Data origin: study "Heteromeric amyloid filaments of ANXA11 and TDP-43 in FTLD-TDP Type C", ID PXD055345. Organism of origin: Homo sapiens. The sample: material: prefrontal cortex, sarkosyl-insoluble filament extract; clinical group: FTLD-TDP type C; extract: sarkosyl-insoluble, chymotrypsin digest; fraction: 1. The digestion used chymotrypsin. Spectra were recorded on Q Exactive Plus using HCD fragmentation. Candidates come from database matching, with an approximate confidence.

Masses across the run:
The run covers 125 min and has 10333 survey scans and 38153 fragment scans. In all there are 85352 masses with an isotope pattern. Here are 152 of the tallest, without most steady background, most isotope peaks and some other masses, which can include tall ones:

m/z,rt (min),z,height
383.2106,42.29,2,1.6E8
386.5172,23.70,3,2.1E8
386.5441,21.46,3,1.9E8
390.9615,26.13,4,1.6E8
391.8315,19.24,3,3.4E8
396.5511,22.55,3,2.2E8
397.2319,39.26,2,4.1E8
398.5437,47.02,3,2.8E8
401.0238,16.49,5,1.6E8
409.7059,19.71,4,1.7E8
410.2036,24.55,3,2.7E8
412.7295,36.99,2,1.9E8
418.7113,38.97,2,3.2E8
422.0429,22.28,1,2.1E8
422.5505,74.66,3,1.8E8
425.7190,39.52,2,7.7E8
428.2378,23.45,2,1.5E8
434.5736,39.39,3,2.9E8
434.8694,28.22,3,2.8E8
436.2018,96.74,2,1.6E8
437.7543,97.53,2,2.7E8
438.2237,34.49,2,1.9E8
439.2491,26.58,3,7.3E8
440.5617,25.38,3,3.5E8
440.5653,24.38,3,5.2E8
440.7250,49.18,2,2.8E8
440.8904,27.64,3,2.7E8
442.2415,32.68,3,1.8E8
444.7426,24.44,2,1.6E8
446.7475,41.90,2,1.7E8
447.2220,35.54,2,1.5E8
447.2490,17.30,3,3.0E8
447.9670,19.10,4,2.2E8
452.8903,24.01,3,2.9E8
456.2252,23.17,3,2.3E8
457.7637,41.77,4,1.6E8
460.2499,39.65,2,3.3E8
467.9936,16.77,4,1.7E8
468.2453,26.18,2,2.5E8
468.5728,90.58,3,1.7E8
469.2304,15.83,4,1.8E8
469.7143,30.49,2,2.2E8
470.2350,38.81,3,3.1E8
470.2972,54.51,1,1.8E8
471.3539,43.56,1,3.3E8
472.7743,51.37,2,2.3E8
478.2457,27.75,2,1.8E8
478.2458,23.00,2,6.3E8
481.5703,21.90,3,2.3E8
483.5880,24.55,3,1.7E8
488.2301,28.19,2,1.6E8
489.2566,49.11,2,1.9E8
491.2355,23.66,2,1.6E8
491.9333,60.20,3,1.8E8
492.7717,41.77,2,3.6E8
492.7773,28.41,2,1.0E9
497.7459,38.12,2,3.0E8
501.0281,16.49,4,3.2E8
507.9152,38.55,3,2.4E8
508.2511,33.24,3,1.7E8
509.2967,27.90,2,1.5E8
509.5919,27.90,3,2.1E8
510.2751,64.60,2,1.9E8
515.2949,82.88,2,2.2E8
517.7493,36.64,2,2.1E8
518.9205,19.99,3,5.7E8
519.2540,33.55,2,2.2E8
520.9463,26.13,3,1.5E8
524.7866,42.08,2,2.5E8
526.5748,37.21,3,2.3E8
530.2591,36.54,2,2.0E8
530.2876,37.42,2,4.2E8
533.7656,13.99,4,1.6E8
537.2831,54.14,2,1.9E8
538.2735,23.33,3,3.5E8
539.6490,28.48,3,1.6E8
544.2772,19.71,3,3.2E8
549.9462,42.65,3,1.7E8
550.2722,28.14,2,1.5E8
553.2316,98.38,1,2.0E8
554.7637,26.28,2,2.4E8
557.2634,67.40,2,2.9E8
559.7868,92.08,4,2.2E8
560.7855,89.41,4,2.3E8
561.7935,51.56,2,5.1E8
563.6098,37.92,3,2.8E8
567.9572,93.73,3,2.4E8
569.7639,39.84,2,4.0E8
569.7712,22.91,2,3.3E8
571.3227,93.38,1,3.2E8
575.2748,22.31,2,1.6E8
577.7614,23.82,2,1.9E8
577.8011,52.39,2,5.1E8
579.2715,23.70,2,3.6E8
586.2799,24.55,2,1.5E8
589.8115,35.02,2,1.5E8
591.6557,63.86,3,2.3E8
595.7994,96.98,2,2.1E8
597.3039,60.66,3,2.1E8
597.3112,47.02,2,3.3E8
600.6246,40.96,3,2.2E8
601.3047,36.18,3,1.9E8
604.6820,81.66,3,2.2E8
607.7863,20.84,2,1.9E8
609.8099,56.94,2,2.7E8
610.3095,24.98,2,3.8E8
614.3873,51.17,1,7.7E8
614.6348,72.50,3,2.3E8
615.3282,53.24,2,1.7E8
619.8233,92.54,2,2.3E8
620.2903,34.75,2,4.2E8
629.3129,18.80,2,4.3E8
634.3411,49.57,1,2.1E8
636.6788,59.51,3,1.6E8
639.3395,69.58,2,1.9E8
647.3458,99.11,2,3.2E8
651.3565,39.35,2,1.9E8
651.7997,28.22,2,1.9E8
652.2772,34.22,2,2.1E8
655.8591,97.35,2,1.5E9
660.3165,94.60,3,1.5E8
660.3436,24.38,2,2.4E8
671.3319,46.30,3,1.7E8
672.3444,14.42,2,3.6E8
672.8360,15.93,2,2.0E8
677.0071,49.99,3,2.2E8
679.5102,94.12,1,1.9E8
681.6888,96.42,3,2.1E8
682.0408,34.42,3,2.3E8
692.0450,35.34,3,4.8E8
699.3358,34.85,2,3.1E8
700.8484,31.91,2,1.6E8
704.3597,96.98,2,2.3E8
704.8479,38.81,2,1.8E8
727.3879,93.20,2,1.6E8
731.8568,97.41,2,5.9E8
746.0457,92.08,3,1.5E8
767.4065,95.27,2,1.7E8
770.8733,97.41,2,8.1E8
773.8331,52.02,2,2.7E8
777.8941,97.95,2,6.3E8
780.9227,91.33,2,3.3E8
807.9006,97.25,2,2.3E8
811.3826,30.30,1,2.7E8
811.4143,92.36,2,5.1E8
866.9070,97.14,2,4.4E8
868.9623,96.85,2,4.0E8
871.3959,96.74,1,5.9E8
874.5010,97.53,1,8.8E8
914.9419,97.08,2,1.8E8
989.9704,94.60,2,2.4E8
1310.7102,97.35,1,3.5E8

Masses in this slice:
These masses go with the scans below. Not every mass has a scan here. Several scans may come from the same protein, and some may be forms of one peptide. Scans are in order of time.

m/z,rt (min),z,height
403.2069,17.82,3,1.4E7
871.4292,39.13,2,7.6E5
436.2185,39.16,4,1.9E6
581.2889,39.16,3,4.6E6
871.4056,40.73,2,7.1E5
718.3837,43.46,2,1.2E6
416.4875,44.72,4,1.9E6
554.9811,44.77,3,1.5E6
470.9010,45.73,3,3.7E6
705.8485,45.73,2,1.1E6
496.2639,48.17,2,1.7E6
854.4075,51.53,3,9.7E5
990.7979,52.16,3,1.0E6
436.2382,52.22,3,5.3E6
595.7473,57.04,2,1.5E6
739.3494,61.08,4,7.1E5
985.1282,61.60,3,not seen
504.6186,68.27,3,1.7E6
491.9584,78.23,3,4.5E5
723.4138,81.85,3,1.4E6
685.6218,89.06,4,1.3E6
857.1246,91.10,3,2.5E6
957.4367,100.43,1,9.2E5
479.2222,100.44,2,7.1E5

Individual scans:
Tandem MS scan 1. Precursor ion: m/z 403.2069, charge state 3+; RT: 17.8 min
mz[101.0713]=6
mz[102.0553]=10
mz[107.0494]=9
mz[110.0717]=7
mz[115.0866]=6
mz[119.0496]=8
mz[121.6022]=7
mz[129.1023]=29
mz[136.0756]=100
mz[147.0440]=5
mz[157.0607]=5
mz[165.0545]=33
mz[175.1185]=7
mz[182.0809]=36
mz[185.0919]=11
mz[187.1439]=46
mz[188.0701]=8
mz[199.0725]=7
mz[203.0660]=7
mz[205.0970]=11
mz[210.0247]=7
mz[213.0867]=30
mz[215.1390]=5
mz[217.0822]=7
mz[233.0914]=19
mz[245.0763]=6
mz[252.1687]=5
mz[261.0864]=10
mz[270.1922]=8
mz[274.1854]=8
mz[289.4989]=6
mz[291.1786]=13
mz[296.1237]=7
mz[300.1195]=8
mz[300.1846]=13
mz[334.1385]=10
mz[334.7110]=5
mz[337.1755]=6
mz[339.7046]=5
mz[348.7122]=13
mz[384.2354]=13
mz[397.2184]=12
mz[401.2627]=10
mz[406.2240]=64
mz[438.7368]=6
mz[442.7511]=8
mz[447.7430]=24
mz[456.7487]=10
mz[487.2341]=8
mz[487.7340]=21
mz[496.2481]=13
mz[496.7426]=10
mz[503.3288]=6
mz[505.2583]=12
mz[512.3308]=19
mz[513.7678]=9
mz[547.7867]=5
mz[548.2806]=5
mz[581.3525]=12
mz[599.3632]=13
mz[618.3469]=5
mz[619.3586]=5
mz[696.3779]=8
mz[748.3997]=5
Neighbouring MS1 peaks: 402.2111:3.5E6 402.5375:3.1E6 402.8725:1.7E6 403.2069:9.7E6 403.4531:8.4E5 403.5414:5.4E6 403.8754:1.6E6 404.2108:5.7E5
Leading candidate: RIGGKSPDTNY (very strong)
Source protein: Serine/threonine-protein phosphatase 2A catalytic subunit alpha isoform (PPP2CA, P67775) (or a close relative)
Fragment matches: 136.08 (Y immonium) | 182.08 (y1) | 185.09 (internal SP) | 199.07 (internal DT-H2O) | 213.09 (internal PD) | 217.08 (internal DT) | 270.19 (b2) | 291.18 (b6-H2O 2+) | 296.12 (y2) | 300.12 (internal SPD) | 300.18 (b6 2+) | 339.70 (b7-H2O 2+) | 348.71 (b7 2+) | 384.24 (b4) | 397.22 (b8-H2O 2+) | 406.22 (b8 2+) | 447.74 (b9-H2O 2+) | 456.75 (b9 2+) | 505.26 (b10-NH3 2+) | 512.33 (b5) | 513.77 (b10 2+) | 581.35 (b6-H2O) | 599.36 (b6)

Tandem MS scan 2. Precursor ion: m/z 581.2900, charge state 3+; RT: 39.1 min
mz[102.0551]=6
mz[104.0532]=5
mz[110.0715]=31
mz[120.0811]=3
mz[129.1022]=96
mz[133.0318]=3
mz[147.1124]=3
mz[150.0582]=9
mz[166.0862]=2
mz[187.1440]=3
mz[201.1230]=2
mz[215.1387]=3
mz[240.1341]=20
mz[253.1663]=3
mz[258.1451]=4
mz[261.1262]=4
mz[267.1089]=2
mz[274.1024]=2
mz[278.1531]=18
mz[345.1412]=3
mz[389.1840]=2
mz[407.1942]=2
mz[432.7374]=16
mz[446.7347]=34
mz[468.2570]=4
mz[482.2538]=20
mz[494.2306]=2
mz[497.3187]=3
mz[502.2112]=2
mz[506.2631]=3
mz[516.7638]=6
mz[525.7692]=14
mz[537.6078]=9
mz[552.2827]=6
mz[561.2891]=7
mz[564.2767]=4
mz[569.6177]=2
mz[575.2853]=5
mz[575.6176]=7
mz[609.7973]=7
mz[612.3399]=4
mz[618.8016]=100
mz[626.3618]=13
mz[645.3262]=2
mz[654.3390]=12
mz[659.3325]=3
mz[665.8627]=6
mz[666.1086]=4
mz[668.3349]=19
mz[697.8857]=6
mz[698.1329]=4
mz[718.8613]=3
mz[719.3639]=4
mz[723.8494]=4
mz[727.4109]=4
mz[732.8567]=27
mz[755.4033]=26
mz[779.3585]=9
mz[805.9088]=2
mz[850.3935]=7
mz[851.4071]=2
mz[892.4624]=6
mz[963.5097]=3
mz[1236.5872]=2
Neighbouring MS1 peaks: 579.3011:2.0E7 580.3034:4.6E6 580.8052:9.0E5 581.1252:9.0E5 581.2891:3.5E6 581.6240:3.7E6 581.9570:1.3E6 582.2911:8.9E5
Leading candidate: IRNIEEHASADVEKM (very strong)
Source protein: Ras-related protein Rab-8A (RAB8A, P61006)
Fragment matches: 102.06 (E immonium) | 104.05 (M immonium) | 110.07 (H immonium) | 150.06 (y1) | 240.13 (internal EK-H2O) | 253.17 (b2-NH3) | 258.15 (internal EK) | 261.13 (y2-NH3) | 267.11 (internal EH) | 274.10 (internal SAD) | 278.15 (y2) | 345.14 (internal ASAD) | 389.18 (y3-H2O) | 407.19 (y3) | 446.73 (b7 2+) | 482.25 (b8 2+) | 494.23 (y9 2+) | 497.32 (b4) | 506.26 (y4) | 516.76 (b9-H2O 2+) | 525.77 (b9 2+) | 552.28 (b10-H2O 2+) | 561.29 (b10 2+) | 575.29 (parent-H2O 3+) | 575.62 (parent-NH3 3+) | 609.80 (b11-H2O 2+) | 618.80 (b11 2+) | 626.36 (b5) | 659.33 (b12-H2O 2+) | 668.33 (b12 2+) | 723.85 (b13-H2O 2+) | 727.41 (a6) | 732.86 (b13 2+) | 755.40 (b6) | 779.36 (y7) | 850.39 (y8) | 892.46 (b7) | 1236.59 (b11)

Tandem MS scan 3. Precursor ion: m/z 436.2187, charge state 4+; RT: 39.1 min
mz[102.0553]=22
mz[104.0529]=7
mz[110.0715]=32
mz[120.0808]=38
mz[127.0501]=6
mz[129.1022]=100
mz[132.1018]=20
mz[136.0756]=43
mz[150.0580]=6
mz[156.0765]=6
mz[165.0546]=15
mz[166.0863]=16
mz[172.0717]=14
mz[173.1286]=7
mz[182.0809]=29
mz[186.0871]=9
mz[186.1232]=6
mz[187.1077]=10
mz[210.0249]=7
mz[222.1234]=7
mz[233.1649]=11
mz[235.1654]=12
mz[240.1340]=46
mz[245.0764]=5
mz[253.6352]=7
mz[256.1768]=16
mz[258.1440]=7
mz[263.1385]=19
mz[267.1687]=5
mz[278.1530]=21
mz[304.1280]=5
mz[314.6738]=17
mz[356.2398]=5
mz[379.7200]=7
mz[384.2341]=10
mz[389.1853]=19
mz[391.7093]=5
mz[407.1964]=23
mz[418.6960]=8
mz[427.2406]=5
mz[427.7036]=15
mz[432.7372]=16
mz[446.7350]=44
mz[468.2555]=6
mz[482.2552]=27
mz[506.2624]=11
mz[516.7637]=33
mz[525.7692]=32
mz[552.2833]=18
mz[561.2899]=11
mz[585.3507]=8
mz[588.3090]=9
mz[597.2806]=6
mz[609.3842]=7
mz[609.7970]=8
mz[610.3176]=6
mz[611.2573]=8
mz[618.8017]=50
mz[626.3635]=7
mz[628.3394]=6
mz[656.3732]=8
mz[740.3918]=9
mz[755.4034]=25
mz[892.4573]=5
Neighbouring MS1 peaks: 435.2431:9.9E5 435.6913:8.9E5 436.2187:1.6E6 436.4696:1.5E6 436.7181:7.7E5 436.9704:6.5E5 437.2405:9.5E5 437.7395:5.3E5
Same neutral mass as scan 2, at another charge and at about the same time. Shared peaks include that scan's b8 2+, b9 2+, b10 2+, b11 2+, y1, y2, y3 and y4.
Leading candidate: IRNIEEHASADVEKM (very strong)
Source protein: Ras-related protein Rab-8A (RAB8A, P61006)
Fragment matches: 102.06 (E immonium) | 104.05 (M immonium) | 110.07 (H immonium) | 150.06 (y1) | 253.64 (y4 2+) | 278.15 (y2) | 356.24 (a3) | 384.23 (b3) | 389.19 (y3-H2O) | 407.20 (y3) | 446.74 (b7 2+) | 482.26 (b8 2+) | 506.26 (y4) | 516.76 (b9-H2O 2+) | 525.77 (b9 2+) | 552.28 (b10-H2O 2+) | 561.29 (b10 2+) | 609.80 (b11-H2O 2+) | 618.80 (b11 2+) | 626.36 (b5) | 755.40 (b6) | 892.46 (b7)

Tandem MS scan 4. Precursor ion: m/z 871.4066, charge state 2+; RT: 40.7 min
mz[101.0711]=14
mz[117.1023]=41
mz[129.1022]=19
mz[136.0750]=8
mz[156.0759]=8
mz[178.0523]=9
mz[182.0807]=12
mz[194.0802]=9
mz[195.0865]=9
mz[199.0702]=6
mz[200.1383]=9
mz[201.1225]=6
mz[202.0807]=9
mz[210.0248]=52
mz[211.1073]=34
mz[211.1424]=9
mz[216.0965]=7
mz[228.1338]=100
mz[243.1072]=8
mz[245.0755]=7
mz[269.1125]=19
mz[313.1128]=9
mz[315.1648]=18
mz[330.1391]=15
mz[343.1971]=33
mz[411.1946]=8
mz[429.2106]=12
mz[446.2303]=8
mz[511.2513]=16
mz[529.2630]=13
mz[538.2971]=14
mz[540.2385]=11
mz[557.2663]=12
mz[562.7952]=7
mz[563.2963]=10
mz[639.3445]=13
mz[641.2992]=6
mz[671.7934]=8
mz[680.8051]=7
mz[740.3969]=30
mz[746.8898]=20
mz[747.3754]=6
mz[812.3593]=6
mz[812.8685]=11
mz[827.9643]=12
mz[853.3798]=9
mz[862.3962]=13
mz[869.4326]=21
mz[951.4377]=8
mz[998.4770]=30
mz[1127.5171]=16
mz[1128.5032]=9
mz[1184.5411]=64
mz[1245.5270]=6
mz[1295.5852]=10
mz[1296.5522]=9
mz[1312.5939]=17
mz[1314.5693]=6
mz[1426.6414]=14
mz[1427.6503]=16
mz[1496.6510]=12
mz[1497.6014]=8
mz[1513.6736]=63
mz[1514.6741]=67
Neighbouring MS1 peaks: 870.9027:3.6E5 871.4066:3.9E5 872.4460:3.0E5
Leading candidate: VQSNQGEEETTRISY isolated at M+1 (very strong)
Source protein: Thioredoxin-like protein 1 (TXNL1, O43396)
Fragment matches: 101.07 (Q immonium) | 136.08 (Y immonium) | 182.08 (y1) | 200.14 (a2) | 201.12 (internal IS) | 202.08 (internal SN) | 211.11 (b2-NH3) | 216.10 (internal QS) | 228.13 (b2) | 243.11 (internal NQ) | 269.11 (y2) | 315.16 (b3) | 330.14 (internal QSN) | 411.19 (b4-H2O) | 429.21 (b4) | 538.30 (y4) | 540.24 (b5-NH3) | 557.27 (b5) | 639.34 (y5) | 671.79 (b12-NH3 2+) | 740.40 (y6) | 812.36 (y14-H2O 2+) | 862.40 (parent-NH3 2+) | 869.43 (y7) | 998.48 (y8) | 1127.52 (y9) | 1184.54 (y10) | 1312.59 (y11) | 1426.64 (y12) | 1427.65 (y12 iso1) | 1496.65 (y13-NH3) | 1513.67 (y13) | 1514.67 (y13 iso1)

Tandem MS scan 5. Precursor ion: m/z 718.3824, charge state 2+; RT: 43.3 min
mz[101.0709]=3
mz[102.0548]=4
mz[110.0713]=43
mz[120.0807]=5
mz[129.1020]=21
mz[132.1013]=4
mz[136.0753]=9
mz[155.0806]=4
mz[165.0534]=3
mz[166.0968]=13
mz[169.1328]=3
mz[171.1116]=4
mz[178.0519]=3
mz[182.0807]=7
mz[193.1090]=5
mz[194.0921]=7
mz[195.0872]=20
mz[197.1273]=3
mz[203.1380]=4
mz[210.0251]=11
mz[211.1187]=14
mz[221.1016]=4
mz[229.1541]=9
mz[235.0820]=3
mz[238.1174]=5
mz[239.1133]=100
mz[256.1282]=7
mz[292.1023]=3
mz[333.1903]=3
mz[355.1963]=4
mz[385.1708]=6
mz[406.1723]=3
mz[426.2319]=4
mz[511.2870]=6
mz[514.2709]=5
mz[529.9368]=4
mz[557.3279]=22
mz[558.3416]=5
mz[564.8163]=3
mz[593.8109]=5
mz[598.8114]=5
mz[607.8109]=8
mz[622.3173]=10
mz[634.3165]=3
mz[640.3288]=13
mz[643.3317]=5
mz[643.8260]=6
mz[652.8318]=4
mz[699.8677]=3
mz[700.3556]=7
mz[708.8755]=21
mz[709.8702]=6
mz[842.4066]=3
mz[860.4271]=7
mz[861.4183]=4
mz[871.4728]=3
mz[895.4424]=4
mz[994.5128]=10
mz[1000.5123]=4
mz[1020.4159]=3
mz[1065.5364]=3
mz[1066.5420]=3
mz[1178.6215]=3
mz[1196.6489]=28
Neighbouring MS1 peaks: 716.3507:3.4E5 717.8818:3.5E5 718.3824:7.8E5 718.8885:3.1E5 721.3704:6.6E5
Leading candidate: HTPVEGKEPGTVAL isolated at M+1 (strong)
Source protein: GrpE protein homolog 1, mitochondrial (GRPEL1, Q9HAV7)
Fragment matches: 102.05 (E immonium) | 110.07 (H immonium) | 132.10 (y1) | 155.08 (internal PG) | 169.13 (internal PV-CO) | 171.11 (internal VA) | 197.13 (internal PV) | 203.14 (y2) | 211.12 (a2) | 221.10 (b2-H2O) | 238.12 (internal PGT-H2O) | 239.11 (b2) | 256.13 (internal PGT) | 355.20 (internal KEP) | 385.17 (internal EPGT) | 426.23 (internal PGTVA) | 511.29 (internal PVEGK) | 557.33 (y6) | 607.81 (b12-H2O 2+) | 640.33 (internal PVEGKE) | 643.33 (b13-H2O 2+) | 643.83 (b13-NH3 2+) | 708.88 (parent-H2O 2+) | 860.43 (b8-H2O) | 861.42 (b8-NH3) | 871.47 (y9) | 1000.51 (y10) | 1178.62 (y12-H2O) | 1196.65 (y12)

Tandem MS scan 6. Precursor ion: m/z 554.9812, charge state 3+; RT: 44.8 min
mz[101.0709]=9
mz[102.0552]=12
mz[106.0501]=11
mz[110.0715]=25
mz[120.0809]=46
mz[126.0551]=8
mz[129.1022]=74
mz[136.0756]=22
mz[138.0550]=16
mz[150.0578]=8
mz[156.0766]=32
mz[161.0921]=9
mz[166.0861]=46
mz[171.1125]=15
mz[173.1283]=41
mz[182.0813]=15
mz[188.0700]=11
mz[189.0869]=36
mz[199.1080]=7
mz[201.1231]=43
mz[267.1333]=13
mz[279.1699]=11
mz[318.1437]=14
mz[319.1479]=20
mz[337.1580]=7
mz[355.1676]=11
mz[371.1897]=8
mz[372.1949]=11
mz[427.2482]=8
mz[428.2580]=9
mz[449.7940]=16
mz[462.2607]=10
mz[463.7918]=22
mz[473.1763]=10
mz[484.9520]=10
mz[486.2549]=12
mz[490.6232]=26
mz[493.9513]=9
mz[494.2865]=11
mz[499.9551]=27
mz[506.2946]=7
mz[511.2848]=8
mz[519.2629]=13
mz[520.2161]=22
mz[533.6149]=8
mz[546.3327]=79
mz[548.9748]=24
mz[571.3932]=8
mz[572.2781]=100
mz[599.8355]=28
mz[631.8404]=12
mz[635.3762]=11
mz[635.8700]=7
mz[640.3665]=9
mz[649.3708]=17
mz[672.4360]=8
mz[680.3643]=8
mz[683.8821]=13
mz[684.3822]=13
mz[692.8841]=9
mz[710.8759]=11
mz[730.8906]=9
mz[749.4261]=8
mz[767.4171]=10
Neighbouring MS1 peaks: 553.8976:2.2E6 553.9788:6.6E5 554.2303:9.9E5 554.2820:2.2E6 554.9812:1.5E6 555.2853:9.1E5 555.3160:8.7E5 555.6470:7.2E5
Leading candidate: RVSNDKRDVKVSLF (strong)
Source protein: Transmembrane protein 14A (TMEM14A, Q9Y6G1)
Fragment matches: 120.08 (b2-NH3 2+) | 166.09 (y1) | 279.17 (y2) | 486.25 (b8 2+) | 546.33 (y9 2+) | 548.97 (parent-H2O 3+) | 572.28 (b5) | 599.84 (b10 2+) | 640.37 (b11-H2O 2+) | 649.37 (b11 2+) | 683.88 (b12-H2O 2+) | 684.38 (b12-H2O 2+ iso1) | 692.88 (b12 2+) | 749.43 (b13 2+)

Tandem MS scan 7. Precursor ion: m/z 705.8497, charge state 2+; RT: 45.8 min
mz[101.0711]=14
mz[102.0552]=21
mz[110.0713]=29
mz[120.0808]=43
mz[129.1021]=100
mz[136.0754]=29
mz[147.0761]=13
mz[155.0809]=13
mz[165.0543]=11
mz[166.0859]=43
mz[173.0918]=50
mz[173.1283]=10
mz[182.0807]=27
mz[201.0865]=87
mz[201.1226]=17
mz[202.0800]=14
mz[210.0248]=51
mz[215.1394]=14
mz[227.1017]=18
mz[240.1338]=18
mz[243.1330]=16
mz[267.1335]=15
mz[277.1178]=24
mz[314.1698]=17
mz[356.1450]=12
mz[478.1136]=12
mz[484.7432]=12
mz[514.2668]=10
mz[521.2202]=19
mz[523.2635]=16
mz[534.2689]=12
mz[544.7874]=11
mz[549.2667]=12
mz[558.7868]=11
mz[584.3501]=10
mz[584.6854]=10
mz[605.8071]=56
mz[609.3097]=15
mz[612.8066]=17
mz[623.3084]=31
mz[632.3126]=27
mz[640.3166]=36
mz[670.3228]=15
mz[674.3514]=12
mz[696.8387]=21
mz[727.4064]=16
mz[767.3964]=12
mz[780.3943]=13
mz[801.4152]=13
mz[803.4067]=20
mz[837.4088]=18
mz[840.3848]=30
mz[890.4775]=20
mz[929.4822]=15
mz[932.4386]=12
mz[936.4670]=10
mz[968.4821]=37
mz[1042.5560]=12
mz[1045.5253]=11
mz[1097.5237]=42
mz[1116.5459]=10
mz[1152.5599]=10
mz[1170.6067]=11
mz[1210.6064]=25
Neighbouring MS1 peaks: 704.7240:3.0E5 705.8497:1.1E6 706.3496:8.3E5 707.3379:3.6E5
Leading candidate: AEIEKRYPEEF (very strong)
Source protein: 6-phosphofructo-2-kinase/fructose-2,6-bisphosphatase 2 (PFKFB2, O60825)
Fragment matches: 102.06 (E immonium) | 120.08 (F immonium) | 136.08 (Y immonium) | 166.09 (y1) | 173.09 (a2) | 201.09 (b2) | 215.14 (internal EI-CO) | 227.10 (internal PE) | 243.13 (internal EI) | 277.12 (y2-H2O) | 314.17 (b3) | 356.15 (internal PEE) | 484.74 (y7 2+) | 521.22 (y4) | 549.27 (y8 2+) | 558.79 (b9 2+) | 605.81 (y9 2+) | 623.31 (b10 2+) | 670.32 (y10 2+) | 696.84 (parent-H2O 2+) | 727.41 (b6) | 840.38 (y6) | 890.48 (b7) | 968.48 (y7) | 1097.52 (y8) | 1210.61 (y9)

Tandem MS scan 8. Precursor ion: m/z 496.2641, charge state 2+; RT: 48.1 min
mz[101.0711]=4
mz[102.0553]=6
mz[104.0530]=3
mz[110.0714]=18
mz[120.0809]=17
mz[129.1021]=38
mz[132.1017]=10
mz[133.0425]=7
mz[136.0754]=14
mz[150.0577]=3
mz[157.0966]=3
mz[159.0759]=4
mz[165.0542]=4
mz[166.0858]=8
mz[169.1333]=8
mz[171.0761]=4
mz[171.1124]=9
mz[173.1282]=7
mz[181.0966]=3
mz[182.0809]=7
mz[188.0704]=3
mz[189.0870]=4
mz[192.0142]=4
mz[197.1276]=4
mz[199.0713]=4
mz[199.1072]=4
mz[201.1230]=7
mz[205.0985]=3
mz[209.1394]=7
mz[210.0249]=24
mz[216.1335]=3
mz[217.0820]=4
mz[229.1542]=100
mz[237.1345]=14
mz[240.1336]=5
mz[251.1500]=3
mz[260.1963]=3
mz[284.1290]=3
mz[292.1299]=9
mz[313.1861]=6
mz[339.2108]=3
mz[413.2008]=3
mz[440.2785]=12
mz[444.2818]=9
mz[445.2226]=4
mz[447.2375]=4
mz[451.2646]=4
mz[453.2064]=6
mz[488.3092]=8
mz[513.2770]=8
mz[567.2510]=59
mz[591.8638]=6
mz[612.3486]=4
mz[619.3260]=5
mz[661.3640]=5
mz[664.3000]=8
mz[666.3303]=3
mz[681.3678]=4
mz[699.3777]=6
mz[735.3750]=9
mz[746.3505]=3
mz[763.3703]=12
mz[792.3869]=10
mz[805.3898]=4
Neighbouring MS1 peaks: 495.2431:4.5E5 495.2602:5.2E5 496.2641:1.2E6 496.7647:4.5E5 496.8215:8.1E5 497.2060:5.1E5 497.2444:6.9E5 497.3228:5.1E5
Leading candidate: HVSENPVPL (very strong)
Source protein: Leucine-rich repeat-containing protein 47 (LRRC47, Q8N1G4)
Fragment matches: 102.06 (E immonium) | 110.07 (H immonium) | 132.10 (y1) | 169.13 (internal PV-CO) | 189.09 (internal SE-CO) | 197.13 (internal PV) | 199.07 (internal SE-H2O) | 209.14 (a2) | 217.08 (internal SE) | 229.15 (y2) | 237.13 (b2) | 284.13 (b5 2+) | 453.21 (b4) | 567.25 (b5) | 664.30 (b6) | 735.38 (a7) | 746.35 (b7-NH3) | 763.37 (b7)

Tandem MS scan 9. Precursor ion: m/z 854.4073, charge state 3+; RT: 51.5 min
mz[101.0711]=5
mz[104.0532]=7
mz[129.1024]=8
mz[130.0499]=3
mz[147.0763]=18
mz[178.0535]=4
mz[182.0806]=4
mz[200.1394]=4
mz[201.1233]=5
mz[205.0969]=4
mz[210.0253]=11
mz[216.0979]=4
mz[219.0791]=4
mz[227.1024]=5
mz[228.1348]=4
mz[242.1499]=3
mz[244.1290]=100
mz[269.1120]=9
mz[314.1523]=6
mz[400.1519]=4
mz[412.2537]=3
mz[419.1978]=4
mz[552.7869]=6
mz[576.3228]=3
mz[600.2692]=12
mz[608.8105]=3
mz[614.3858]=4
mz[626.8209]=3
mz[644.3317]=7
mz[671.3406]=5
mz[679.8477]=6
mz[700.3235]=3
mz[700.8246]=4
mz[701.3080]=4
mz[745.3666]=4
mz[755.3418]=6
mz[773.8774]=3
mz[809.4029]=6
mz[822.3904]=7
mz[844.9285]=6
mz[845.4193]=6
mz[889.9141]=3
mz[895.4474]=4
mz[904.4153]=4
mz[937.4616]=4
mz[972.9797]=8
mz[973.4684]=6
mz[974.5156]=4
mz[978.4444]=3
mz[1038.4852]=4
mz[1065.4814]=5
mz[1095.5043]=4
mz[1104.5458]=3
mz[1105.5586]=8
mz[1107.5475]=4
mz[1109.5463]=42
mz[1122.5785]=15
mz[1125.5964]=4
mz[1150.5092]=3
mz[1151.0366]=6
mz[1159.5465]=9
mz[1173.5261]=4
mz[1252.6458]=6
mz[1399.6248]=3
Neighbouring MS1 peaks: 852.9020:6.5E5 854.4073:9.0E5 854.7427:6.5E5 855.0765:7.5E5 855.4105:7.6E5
Leading candidate: KNPHVQQAAQNAAMGAAQGAMNQPQ (very strong)
Source protein: Secretory carrier-associated membrane protein 5 (SCAMP5, Q8TAC9)
Fragment matches: 101.07 (Q immonium) | 104.05 (M immonium) | 130.05 (y1-NH3) | 147.08 (y1) | 200.14 (internal VQ-CO) | 227.10 (y2-NH3) | 228.13 (internal VQ) | 244.13 (y2) | 576.32 (b5) | 608.81 (b11 2+) | 644.33 (b12 2+) | 671.34 (b13-NH3 2+) | 679.85 (b13 2+) | 745.37 (b14 2+) | 773.88 (b15 2+) | 809.40 (b16 2+) | 844.93 (b17 2+) | 937.46 (b19 2+) | 972.98 (b20 2+) | 974.52 (b9) | 1038.49 (b21 2+) | 1095.50 (b22 2+) | 1151.04 (b23-NH3 2+) | 1159.55 (b23 2+)

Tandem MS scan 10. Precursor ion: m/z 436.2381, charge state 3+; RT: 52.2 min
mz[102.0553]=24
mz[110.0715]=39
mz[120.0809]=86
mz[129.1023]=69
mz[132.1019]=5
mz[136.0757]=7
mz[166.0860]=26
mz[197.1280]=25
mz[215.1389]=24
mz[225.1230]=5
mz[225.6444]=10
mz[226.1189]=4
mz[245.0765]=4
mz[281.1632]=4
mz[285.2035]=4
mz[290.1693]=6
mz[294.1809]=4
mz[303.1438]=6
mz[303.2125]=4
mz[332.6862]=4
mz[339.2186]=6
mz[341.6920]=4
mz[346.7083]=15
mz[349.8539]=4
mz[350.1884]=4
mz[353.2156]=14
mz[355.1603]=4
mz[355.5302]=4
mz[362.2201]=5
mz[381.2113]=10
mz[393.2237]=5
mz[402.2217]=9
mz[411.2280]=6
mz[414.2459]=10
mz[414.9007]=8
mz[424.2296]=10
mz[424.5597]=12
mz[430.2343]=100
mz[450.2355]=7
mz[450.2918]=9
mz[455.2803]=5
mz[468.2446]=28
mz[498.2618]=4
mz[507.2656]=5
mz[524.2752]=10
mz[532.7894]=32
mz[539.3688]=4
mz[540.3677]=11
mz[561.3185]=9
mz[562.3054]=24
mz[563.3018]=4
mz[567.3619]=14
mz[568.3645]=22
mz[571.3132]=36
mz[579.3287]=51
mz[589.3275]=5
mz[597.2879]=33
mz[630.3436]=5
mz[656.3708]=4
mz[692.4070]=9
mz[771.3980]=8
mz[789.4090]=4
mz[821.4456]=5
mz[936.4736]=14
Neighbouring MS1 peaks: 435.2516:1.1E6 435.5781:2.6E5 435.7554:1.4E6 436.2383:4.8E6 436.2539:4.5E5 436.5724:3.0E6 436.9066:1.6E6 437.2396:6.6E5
Leading candidate: ELKDEIERKF (very strong)
Source protein: U4/U6 small nuclear ribonucleoprotein Prp31 (PRPF31, Q8WWY3)
Fragment matches: 102.06 (a1) | 120.08 (F immonium) | 166.09 (y1) | 215.14 (a2) | 225.12 (b2-H2O) | 225.64 (y3 2+) | 245.08 (internal DE) | 281.16 (y4-H2O 2+) | 285.20 (internal RK) | 290.17 (y4 2+) | 294.18 (y2) | 346.71 (y5 2+) | 353.22 (b3-H2O) | 355.53 (y8 3+) | 393.22 (y9 3+) | 402.22 (y6-H2O 2+) | 411.23 (y6 2+) | 414.25 (internal ERK) | 430.23 (parent-H2O 3+) | 468.24 (b4-H2O) | 498.26 (b8-H2O 2+) | 507.27 (b8 2+) | 524.28 (y8-NH3 2+) | 532.79 (y8 2+) | 561.32 (y4-H2O) | 571.31 (b9 2+) | 579.33 (y4) | 589.33 (y9 2+) | 597.29 (b5-H2O) | 692.41 (y5) | 821.45 (y6) | 936.47 (y7)

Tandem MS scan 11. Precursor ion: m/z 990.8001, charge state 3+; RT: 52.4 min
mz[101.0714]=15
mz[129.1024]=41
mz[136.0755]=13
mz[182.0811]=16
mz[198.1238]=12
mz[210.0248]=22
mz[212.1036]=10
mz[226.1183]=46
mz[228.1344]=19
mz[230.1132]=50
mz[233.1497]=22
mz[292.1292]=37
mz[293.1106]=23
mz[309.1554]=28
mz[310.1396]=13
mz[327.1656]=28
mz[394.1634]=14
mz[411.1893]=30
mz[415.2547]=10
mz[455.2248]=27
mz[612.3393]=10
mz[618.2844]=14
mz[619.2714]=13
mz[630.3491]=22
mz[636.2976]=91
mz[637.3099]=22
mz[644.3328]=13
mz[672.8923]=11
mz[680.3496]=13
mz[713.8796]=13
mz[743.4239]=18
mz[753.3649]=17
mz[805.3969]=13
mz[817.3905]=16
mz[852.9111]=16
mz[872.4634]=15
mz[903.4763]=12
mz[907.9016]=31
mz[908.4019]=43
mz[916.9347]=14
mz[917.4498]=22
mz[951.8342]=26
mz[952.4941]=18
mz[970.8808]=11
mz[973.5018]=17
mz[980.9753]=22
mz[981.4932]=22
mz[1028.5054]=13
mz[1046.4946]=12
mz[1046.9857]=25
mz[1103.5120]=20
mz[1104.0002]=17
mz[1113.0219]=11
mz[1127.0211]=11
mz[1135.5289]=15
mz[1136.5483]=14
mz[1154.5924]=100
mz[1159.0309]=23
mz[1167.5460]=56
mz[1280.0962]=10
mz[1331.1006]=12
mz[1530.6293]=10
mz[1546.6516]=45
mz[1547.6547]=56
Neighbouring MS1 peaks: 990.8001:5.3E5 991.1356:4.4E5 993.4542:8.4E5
Leading candidate: KNPHVQQAAQNAAM(+15.99)GAAQGAMNQPQTQY isolated at M+1 (strong)
Source protein: Secretory carrier-associated membrane protein 5 (SCAMP5, Q8TAC9)
Fragment matches: 101.07 (Q immonium) | 136.08 (Y immonium) | 182.08 (y1) | 226.12 (b2-NH3) | 292.13 (y2-H2O) | 293.11 (y2-NH3) | 309.16 (internal PQT-H2O) | 310.14 (y2) | 327.17 (internal PQT) | 394.16 (y3-NH3) | 411.19 (y3) | 455.22 (internal QPQT) | 618.28 (y5-H2O) | 619.27 (y5-NH3) | 636.30 (y5) | 644.33 (b12 2+) | 753.36 (b14 2+) | 817.39 (b16 2+) | 852.91 (b17 2+) | 903.48 (b8) | 916.93 (b18 2+) | 980.98 (b20 2+) | 1046.49 (b21 2+) | 1103.51 (b22 2+) | 1159.03 (b23-NH3 2+) | 1167.55 (b23 2+) | 1280.10 (b25 2+)

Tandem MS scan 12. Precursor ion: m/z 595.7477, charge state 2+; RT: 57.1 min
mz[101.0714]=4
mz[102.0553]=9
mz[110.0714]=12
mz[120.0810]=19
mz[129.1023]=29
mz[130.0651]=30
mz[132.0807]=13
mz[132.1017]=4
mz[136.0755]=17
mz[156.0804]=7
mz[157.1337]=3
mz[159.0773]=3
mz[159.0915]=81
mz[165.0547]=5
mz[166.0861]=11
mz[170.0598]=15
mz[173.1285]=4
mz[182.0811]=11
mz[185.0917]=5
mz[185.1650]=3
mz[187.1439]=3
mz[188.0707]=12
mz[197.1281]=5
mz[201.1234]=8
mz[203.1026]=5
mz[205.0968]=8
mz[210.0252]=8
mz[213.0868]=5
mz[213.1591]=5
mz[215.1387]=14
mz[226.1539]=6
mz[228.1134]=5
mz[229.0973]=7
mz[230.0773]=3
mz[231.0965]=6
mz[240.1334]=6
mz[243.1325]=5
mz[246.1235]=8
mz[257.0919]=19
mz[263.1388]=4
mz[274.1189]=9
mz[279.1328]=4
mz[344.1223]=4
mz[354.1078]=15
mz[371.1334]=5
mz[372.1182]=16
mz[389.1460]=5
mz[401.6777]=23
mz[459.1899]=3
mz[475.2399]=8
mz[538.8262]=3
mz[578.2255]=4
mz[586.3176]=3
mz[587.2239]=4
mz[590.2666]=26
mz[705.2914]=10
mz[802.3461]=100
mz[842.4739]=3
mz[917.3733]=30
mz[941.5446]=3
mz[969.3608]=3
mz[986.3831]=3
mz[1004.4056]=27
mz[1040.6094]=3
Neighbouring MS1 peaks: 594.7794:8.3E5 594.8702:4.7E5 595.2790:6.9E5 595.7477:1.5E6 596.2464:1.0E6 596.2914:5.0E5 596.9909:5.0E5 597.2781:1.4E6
Leading candidate: WSDPDDRGGW (very strong)
Source protein: Serine/threonine-protein phosphatase 2A catalytic subunit alpha isoform (PPP2CA, P67775) (or a close relative)
Fragment matches: 159.09 (W immonium) | 185.09 (internal DP-CO) | 205.10 (y1) | 213.09 (internal DP) | 246.12 (a2) | 274.12 (b2) | 371.13 (b3-H2O) | 389.15 (b3) | 401.68 (y7 2+) | 459.19 (y8 2+) | 475.24 (y4) | 590.27 (y5) | 705.29 (y6) | 802.35 (y7) | 917.37 (y8) | 969.36 (b9-NH3) | 1004.41 (y9)

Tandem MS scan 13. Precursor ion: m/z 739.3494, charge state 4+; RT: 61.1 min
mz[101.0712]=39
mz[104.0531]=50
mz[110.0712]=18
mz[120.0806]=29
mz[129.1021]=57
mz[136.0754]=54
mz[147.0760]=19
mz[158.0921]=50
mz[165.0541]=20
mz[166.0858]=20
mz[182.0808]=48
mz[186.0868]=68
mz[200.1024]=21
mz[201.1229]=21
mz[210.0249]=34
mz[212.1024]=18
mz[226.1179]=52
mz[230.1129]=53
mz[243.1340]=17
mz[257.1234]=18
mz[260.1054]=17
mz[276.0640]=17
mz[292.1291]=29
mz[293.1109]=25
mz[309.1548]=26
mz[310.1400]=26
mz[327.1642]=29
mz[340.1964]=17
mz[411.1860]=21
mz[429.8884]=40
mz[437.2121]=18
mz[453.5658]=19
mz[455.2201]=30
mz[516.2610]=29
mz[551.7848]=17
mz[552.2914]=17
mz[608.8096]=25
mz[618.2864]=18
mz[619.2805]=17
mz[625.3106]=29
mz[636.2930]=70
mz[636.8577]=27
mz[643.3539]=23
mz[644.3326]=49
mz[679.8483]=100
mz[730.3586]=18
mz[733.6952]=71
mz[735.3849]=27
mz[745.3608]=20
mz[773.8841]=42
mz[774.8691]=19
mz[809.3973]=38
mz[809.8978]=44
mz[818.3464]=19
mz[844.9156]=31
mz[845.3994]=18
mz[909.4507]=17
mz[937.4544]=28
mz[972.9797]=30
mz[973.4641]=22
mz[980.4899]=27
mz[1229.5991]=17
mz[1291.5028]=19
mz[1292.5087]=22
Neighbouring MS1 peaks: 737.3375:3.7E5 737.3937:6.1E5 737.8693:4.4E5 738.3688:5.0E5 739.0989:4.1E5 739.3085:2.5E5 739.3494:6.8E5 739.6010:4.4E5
Leading candidate: KNPHVQQAAQNAAMGAAQGAMNQPQTQY isolated at M+1 (strong)
Source protein: Secretory carrier-associated membrane protein 5 (SCAMP5, Q8TAC9)
Fragment matches: 101.07 (Q immonium) | 104.05 (M immonium) | 110.07 (H immonium) | 136.08 (Y immonium) | 158.09 (internal NA-CO) | 182.08 (y1) | 186.09 (internal NA) | 200.10 (internal QA) | 212.10 (internal NP) | 226.12 (b2-NH3) | 230.11 (internal QT) | 257.12 (internal QQ) | 260.11 (internal AMG) | 292.13 (y2-H2O) | 293.11 (y2-NH3) | 309.15 (internal PQT-H2O) | 310.14 (y2) | 327.16 (internal PQT) | 340.20 (b3) | 411.19 (y3) | 429.89 (b12 3+) | 453.57 (b13 3+) | 455.22 (internal QPQT) | 516.26 (b15 3+) | 551.78 (b10 2+) | 552.29 (b10 2+ iso1) | 608.81 (b11 2+) | 618.29 (y5-H2O) | 619.28 (y5-NH3) | 625.31 (b19 3+) | 636.29 (y5) | 644.33 (b12 2+) | 679.85 (b13 2+) | 745.36 (b14 2+) | 773.88 (b15 2+) | 809.40 (b16 2+) | 809.90 (b16 2+ iso1) | 844.92 (b17 2+) | 937.45 (b19 2+) | 972.98 (b20 2+)

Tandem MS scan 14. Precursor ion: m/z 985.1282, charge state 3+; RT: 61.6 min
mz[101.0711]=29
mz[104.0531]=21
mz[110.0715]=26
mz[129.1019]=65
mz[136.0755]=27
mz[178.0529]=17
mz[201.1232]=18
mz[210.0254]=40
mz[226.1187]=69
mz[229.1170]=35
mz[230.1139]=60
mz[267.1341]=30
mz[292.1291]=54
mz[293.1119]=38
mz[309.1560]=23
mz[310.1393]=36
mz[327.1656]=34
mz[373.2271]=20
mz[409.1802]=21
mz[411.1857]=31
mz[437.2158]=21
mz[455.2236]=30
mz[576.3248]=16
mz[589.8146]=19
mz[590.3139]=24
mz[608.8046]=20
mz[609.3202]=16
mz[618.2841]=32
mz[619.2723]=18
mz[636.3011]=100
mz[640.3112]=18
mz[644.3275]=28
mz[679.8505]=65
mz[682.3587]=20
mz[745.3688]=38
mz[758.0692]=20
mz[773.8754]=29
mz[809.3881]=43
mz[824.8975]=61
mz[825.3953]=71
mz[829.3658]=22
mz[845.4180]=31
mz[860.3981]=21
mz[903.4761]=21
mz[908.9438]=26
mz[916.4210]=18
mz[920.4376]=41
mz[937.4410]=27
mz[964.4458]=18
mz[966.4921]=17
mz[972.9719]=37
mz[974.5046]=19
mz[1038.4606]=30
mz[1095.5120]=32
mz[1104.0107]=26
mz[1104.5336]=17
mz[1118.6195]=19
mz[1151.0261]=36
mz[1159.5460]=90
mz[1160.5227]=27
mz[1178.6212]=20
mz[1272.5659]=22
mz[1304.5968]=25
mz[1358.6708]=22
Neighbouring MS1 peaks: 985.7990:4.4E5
Relative to scan 9, the neutral mass is about 392.16 Da heavier. The peaks in common include that scan's b13 2+, b14 2+, b15 2+, b16 2+, b19 2+, b20 2+, b22 2+ and b23 2+. Shifted by that mass: that scan's y2 to 636.30 (y5 here).
Leading candidate: KNPHVQQAAQNAAMGAAQGAMNQPQTQY (very strong)
Source protein: Secretory carrier-associated membrane protein 5 (SCAMP5, Q8TAC9)
Fragment matches: 101.07 (Q immonium) | 104.05 (M immonium) | 110.07 (H immonium) | 136.08 (Y immonium) | 226.12 (b2-NH3) | 230.11 (internal QT) | 292.13 (y2-H2O) | 293.11 (y2-NH3) | 309.16 (internal PQT-H2O) | 310.14 (y2) | 327.17 (internal PQT) | 411.19 (y3) | 455.22 (internal QPQT) | 576.32 (b5) | 608.80 (b11 2+) | 618.28 (y5-H2O) | 619.27 (y5-NH3) | 636.30 (y5) | 644.33 (b12 2+) | 679.85 (b13 2+) | 745.37 (b14 2+) | 773.88 (b15 2+) | 809.39 (b16 2+) | 860.40 (y7-H2O) | 903.48 (b8) | 908.94 (b18 2+) | 937.44 (b19 2+) | 964.45 (b20-NH3 2+) | 972.97 (b20 2+) | 974.50 (b9) | 1095.51 (b22 2+) | 1151.03 (b23-NH3 2+) | 1159.55 (b23 2+) | 1358.67 (b13)

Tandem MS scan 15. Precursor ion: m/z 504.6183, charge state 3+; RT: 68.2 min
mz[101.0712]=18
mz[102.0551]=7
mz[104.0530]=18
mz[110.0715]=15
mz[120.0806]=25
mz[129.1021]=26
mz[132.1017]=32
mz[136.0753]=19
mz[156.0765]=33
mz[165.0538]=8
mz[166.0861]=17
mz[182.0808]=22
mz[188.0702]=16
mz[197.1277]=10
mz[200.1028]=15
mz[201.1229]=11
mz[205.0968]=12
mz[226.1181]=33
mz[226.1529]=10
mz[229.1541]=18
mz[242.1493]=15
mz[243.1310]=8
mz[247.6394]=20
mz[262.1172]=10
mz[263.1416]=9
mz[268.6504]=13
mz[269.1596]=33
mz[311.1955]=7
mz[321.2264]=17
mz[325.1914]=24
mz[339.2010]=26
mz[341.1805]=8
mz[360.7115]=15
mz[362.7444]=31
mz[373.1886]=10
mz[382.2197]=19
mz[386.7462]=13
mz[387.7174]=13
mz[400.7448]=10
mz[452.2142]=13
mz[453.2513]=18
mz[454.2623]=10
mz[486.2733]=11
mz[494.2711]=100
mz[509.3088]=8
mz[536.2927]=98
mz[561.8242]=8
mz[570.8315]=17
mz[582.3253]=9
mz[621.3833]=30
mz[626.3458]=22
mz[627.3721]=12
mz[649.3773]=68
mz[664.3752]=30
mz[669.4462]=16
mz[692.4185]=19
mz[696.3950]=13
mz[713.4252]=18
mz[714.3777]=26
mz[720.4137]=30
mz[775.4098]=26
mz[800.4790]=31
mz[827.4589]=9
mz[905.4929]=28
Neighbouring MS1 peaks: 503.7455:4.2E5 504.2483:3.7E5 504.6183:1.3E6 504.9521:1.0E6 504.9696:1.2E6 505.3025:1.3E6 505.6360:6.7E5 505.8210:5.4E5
Leading candidate: RAPGPGLAQGLPQLH (very strong)
Source protein: Leucine-rich repeat-containing protein 47 (LRRC47, Q8N1G4)
Fragment matches: 101.07 (Q immonium) | 110.07 (H immonium) | 156.08 (y1) | 200.10 (internal AQ) | 226.12 (internal PQ) | 242.15 (internal QL) | 247.64 (y4 2+) | 268.65 (b6 2+) | 269.16 (y2) | 325.19 (b7 2+) | 339.20 (internal LPQ) | 360.71 (b8 2+) | 382.22 (b4) | 453.25 (b10 2+) | 494.27 (y4) | 536.29 (b6) | 621.38 (a7) | 649.38 (b7) | 664.38 (y6) | 692.42 (a8) | 720.41 (b8) | 775.41 (y7-NH3) | 905.49 (b10)

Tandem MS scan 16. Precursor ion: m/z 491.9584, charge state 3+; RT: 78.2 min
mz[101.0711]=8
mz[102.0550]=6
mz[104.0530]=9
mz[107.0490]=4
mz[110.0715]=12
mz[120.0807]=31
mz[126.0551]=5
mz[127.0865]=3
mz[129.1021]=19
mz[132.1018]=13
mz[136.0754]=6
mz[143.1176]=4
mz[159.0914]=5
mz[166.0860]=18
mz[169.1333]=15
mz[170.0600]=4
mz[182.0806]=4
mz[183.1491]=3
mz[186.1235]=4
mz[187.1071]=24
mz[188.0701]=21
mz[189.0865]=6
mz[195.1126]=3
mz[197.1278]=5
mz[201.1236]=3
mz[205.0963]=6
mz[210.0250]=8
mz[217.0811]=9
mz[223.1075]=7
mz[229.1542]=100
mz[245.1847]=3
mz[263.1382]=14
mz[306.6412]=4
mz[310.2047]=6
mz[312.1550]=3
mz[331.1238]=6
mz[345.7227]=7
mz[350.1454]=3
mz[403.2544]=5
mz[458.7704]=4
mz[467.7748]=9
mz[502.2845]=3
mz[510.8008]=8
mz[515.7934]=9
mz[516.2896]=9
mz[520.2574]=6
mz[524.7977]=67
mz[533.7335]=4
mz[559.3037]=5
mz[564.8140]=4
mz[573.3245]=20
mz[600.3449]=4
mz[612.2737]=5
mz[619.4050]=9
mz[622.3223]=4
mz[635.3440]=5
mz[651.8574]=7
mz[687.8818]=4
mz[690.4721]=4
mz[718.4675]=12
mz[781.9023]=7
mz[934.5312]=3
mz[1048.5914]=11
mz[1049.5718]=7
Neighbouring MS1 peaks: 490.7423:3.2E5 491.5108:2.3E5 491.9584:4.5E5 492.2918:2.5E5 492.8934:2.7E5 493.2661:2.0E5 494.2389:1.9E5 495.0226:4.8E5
Leading candidate: LRVLHVSENPVPL isolated at M+1 (very strong)
Source protein: Leucine-rich repeat-containing protein 47 (LRRC47, Q8N1G4)
Fragment matches: 102.06 (E immonium) | 110.07 (H immonium) | 127.09 (b2-NH3 2+) | 132.10 (y1) | 169.13 (internal PV-CO) | 187.11 (internal VS) | 189.09 (internal SE-CO) | 197.13 (internal PV) | 217.08 (internal SE) | 229.15 (y2) | 310.20 (b5 2+) | 331.12 (internal SEN) | 403.25 (b7 2+) | 458.77 (b8-H2O 2+) | 467.77 (b8 2+) | 515.79 (b9-H2O 2+) | 516.29 (b9-NH3 2+) | 524.80 (b9 2+) | 564.81 (b10-NH3 2+) | 573.32 (b10 2+) | 619.41 (b5) | 690.47 (a6) | 718.47 (b6) | 1048.59 (b9)

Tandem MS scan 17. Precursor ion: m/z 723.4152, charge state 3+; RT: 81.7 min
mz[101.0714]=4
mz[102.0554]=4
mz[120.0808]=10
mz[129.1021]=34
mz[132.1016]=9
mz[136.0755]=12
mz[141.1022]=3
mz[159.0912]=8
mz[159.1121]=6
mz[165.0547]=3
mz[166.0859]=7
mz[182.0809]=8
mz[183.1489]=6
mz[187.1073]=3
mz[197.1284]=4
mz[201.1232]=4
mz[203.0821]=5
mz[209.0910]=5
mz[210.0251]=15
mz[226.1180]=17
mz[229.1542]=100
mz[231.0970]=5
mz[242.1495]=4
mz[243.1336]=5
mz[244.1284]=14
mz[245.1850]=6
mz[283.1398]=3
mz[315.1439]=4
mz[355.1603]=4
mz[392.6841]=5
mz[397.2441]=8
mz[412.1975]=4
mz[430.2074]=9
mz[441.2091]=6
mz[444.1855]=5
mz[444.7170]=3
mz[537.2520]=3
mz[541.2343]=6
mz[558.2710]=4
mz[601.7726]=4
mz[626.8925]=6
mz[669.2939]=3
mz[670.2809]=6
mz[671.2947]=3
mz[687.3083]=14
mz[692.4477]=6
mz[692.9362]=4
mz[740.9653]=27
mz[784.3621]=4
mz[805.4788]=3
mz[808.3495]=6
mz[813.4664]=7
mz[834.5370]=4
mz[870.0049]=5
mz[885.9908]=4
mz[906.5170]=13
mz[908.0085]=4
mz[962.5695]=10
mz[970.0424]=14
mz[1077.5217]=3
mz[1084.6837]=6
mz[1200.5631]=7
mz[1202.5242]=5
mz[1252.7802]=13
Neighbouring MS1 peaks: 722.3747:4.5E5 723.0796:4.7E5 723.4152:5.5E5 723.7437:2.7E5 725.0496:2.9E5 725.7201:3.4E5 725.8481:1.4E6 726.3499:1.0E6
Leading candidate: DKWQEPPPVKQVKPLPAPL isolated at M+1 (very strong)
Source protein: U4/U6 small nuclear ribonucleoprotein Prp31 (PRPF31, Q8WWY3)
Fragment matches: 101.07 (Q immonium) | 102.06 (E immonium) | 132.10 (y1) | 159.09 (W immonium) | 197.13 (internal PV) | 226.12 (b2-H2O) | 229.15 (y2) | 244.13 (b2) | 315.14 (internal WQ) | 355.16 (internal QEP) | 392.68 (b6 2+) | 397.24 (y4) | 412.20 (b3-H2O) | 430.21 (b3) | 441.21 (b7 2+) | 444.19 (internal WQE) | 541.23 (b4-NH3) | 558.27 (b4) | 669.29 (b5-H2O) | 670.28 (b5-NH3) | 687.31 (b5) | 740.97 (y14 2+) | 784.36 (b6) | 805.48 (y15 2+) | 834.54 (y8) | 885.99 (b15 2+) | 970.04 (b17 2+)

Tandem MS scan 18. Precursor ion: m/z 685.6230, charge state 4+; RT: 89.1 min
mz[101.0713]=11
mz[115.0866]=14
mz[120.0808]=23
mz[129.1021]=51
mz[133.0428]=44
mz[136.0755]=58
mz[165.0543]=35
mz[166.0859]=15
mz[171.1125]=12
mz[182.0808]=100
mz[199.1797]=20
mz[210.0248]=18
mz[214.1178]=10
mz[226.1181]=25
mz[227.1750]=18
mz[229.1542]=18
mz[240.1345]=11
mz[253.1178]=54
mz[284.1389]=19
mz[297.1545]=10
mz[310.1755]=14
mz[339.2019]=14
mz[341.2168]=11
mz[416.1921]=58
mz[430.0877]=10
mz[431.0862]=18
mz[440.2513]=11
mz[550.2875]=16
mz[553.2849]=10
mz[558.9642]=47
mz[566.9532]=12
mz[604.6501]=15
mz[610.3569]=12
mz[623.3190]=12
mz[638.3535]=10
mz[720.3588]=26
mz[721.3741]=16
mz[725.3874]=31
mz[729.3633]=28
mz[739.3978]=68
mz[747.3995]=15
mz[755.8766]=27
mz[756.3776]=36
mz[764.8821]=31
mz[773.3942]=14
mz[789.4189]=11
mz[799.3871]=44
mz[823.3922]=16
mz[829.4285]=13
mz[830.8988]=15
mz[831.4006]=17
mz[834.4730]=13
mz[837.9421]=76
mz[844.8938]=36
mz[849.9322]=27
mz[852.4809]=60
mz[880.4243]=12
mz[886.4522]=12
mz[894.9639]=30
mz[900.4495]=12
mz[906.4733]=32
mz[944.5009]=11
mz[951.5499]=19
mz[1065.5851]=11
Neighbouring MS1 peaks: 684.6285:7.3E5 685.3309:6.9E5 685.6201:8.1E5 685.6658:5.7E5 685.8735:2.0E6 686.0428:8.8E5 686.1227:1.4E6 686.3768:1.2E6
Leading candidate: TPLQGLEIVNPQAAEKKVAEANQKY (very strong)
Source protein: U4/U6 small nuclear ribonucleoprotein Prp31 (PRPF31, Q8WWY3)
Fragment matches: 101.07 (Q immonium) | 136.08 (Y immonium) | 171.11 (a2) | 182.08 (y1) | 214.12 (internal VN) | 226.12 (internal PQ) | 297.15 (internal PQA) | 310.18 (y2) | 339.20 (internal PLQ) | 440.25 (b4) | 558.96 (y15 3+) | 610.36 (b6) | 623.32 (y5) | 638.35 (internal PLQGLE) | 725.39 (y13 2+) | 739.40 (b7) | 789.42 (y14 2+) | 823.39 (y7) | 829.43 (y15-NH3 2+) | 834.47 (b8-H2O) | 837.94 (y15 2+) | 852.48 (b8) | 886.45 (y16-NH3 2+) | 894.96 (y16 2+) | 944.50 (y17 2+) | 951.55 (b9) | 1065.59 (b10)

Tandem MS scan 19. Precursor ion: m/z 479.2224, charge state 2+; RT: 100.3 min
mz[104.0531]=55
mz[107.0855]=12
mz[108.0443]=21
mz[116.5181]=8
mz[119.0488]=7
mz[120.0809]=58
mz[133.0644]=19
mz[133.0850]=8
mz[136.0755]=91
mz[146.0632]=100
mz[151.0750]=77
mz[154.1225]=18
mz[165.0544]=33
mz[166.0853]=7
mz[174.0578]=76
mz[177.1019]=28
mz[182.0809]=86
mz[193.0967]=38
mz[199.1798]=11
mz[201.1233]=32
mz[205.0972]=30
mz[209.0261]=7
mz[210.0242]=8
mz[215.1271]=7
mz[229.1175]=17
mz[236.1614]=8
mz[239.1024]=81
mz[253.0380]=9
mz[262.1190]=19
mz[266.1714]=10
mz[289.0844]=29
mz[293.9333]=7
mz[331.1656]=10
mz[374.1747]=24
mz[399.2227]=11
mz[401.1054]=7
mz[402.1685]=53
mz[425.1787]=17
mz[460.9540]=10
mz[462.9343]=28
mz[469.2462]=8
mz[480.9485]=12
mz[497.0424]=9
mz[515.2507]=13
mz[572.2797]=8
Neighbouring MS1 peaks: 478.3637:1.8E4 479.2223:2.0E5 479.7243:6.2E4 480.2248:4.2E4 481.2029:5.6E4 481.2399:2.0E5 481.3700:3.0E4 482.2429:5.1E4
Leading candidate: (+42.01)-MDLIGFGY (very strong)
Source protein: Transmembrane protein 14A (TMEM14A, Q9Y6G1)
Fragment matches: 104.05 (M immonium) | 120.08 (F immonium) | 136.08 (Y immonium) | 146.06 (a1) | 174.06 (b1) | 177.10 (internal GF-CO) | 182.08 (y1) | 201.12 (internal DL-CO) | 205.10 (internal GF) | 229.12 (internal DL) | 239.10 (y2) | 262.12 (internal GFG) | 289.08 (b2) | 374.17 (a3) | 399.22 (internal DLIG) | 402.17 (b3) | 425.18 (y4-H2O) | 515.25 (b4) | 572.28 (b5)

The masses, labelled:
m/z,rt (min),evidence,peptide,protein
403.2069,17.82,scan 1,RIGGKSPDTNY,PPP2CA (or a close relative)
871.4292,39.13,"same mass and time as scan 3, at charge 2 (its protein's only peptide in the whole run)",IRNIEEHASADVEKM,RAB8A (rests on one peptide)
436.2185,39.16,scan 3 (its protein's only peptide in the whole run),IRNIEEHASADVEKM,RAB8A (rests on one peptide)
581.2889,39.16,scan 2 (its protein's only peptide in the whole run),IRNIEEHASADVEKM,RAB8A (rests on one peptide)
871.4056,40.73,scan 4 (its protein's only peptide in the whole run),VQSNQGEEETTRISY isolated at M+1,TXNL1 (rests on one peptide)
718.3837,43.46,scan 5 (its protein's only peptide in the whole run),HTPVEGKEPGTVAL isolated at M+1,GRPEL1 (rests on one peptide)
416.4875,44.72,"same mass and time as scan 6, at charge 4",RVSNDKRDVKVSLF,TMEM14A
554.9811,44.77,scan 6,RVSNDKRDVKVSLF,TMEM14A
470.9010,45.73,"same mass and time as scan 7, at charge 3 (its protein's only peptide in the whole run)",AEIEKRYPEEF,PFKFB2 (rests on one peptide)
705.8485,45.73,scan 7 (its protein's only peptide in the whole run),AEIEKRYPEEF,PFKFB2 (rests on one peptide)
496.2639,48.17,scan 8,HVSENPVPL,LRRC47
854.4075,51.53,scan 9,KNPHVQQAAQNAAMGAAQGAMNQPQ,SCAMP5
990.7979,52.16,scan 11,KNPHVQQAAQNAAM(+15.99)GAAQGAMNQPQTQY isolated at M+1,SCAMP5
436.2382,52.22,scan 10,ELKDEIERKF,PRPF31
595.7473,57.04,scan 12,WSDPDDRGGW,PPP2CA (or a close relative)
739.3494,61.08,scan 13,KNPHVQQAAQNAAMGAAQGAMNQPQTQY isolated at M+1,SCAMP5
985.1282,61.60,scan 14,KNPHVQQAAQNAAMGAAQGAMNQPQTQY,SCAMP5
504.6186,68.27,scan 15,RAPGPGLAQGLPQLH,LRRC47
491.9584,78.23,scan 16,LRVLHVSENPVPL isolated at M+1,LRRC47
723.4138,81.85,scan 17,DKWQEPPPVKQVKPLPAPL isolated at M+1,PRPF31
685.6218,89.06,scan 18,TPLQGLEIVNPQAAEKKVAEANQKY,PRPF31
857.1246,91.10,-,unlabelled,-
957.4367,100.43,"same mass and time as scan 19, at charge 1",(+42.01)-MDLIGFGY,TMEM14A
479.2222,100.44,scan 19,(+42.01)-MDLIGFGY,TMEM14A

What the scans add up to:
- Scans 1 and 12: 2 peptides of Serine/threonine-protein phosphatase 2A catalytic subunit alpha isoform (PPP2CA, P67775). These scans cover residues 70-80 and 200-209 of its 309 residues. Each could also come from a close relative.
- Scans 6 and 19: 2 peptides of Transmembrane protein 14A (TMEM14A, Q9Y6G1). These scans cover residues 1-8 and 45-58 of its 99 residues.
- Scans 8, 15 and 16: 3 peptides of Leucine-rich repeat-containing protein 47 (LRRC47, Q8N1G4). These scans cover residues 64-78 and 309-321 of its 583 residues.
- Scans 9, 11, 13 and 14: 2 peptides of Secretory carrier-associated membrane protein 5 (SCAMP5, Q8TAC9). These scans cover residues 196-223 of its 235 residues.
- Scans 10, 17 and 18: 3 peptides of U4/U6 small nuclear ribonucleoprotein Prp31 (PRPF31, Q8WWY3). These scans cover residues 319-347 and 455-479 of its 499 residues.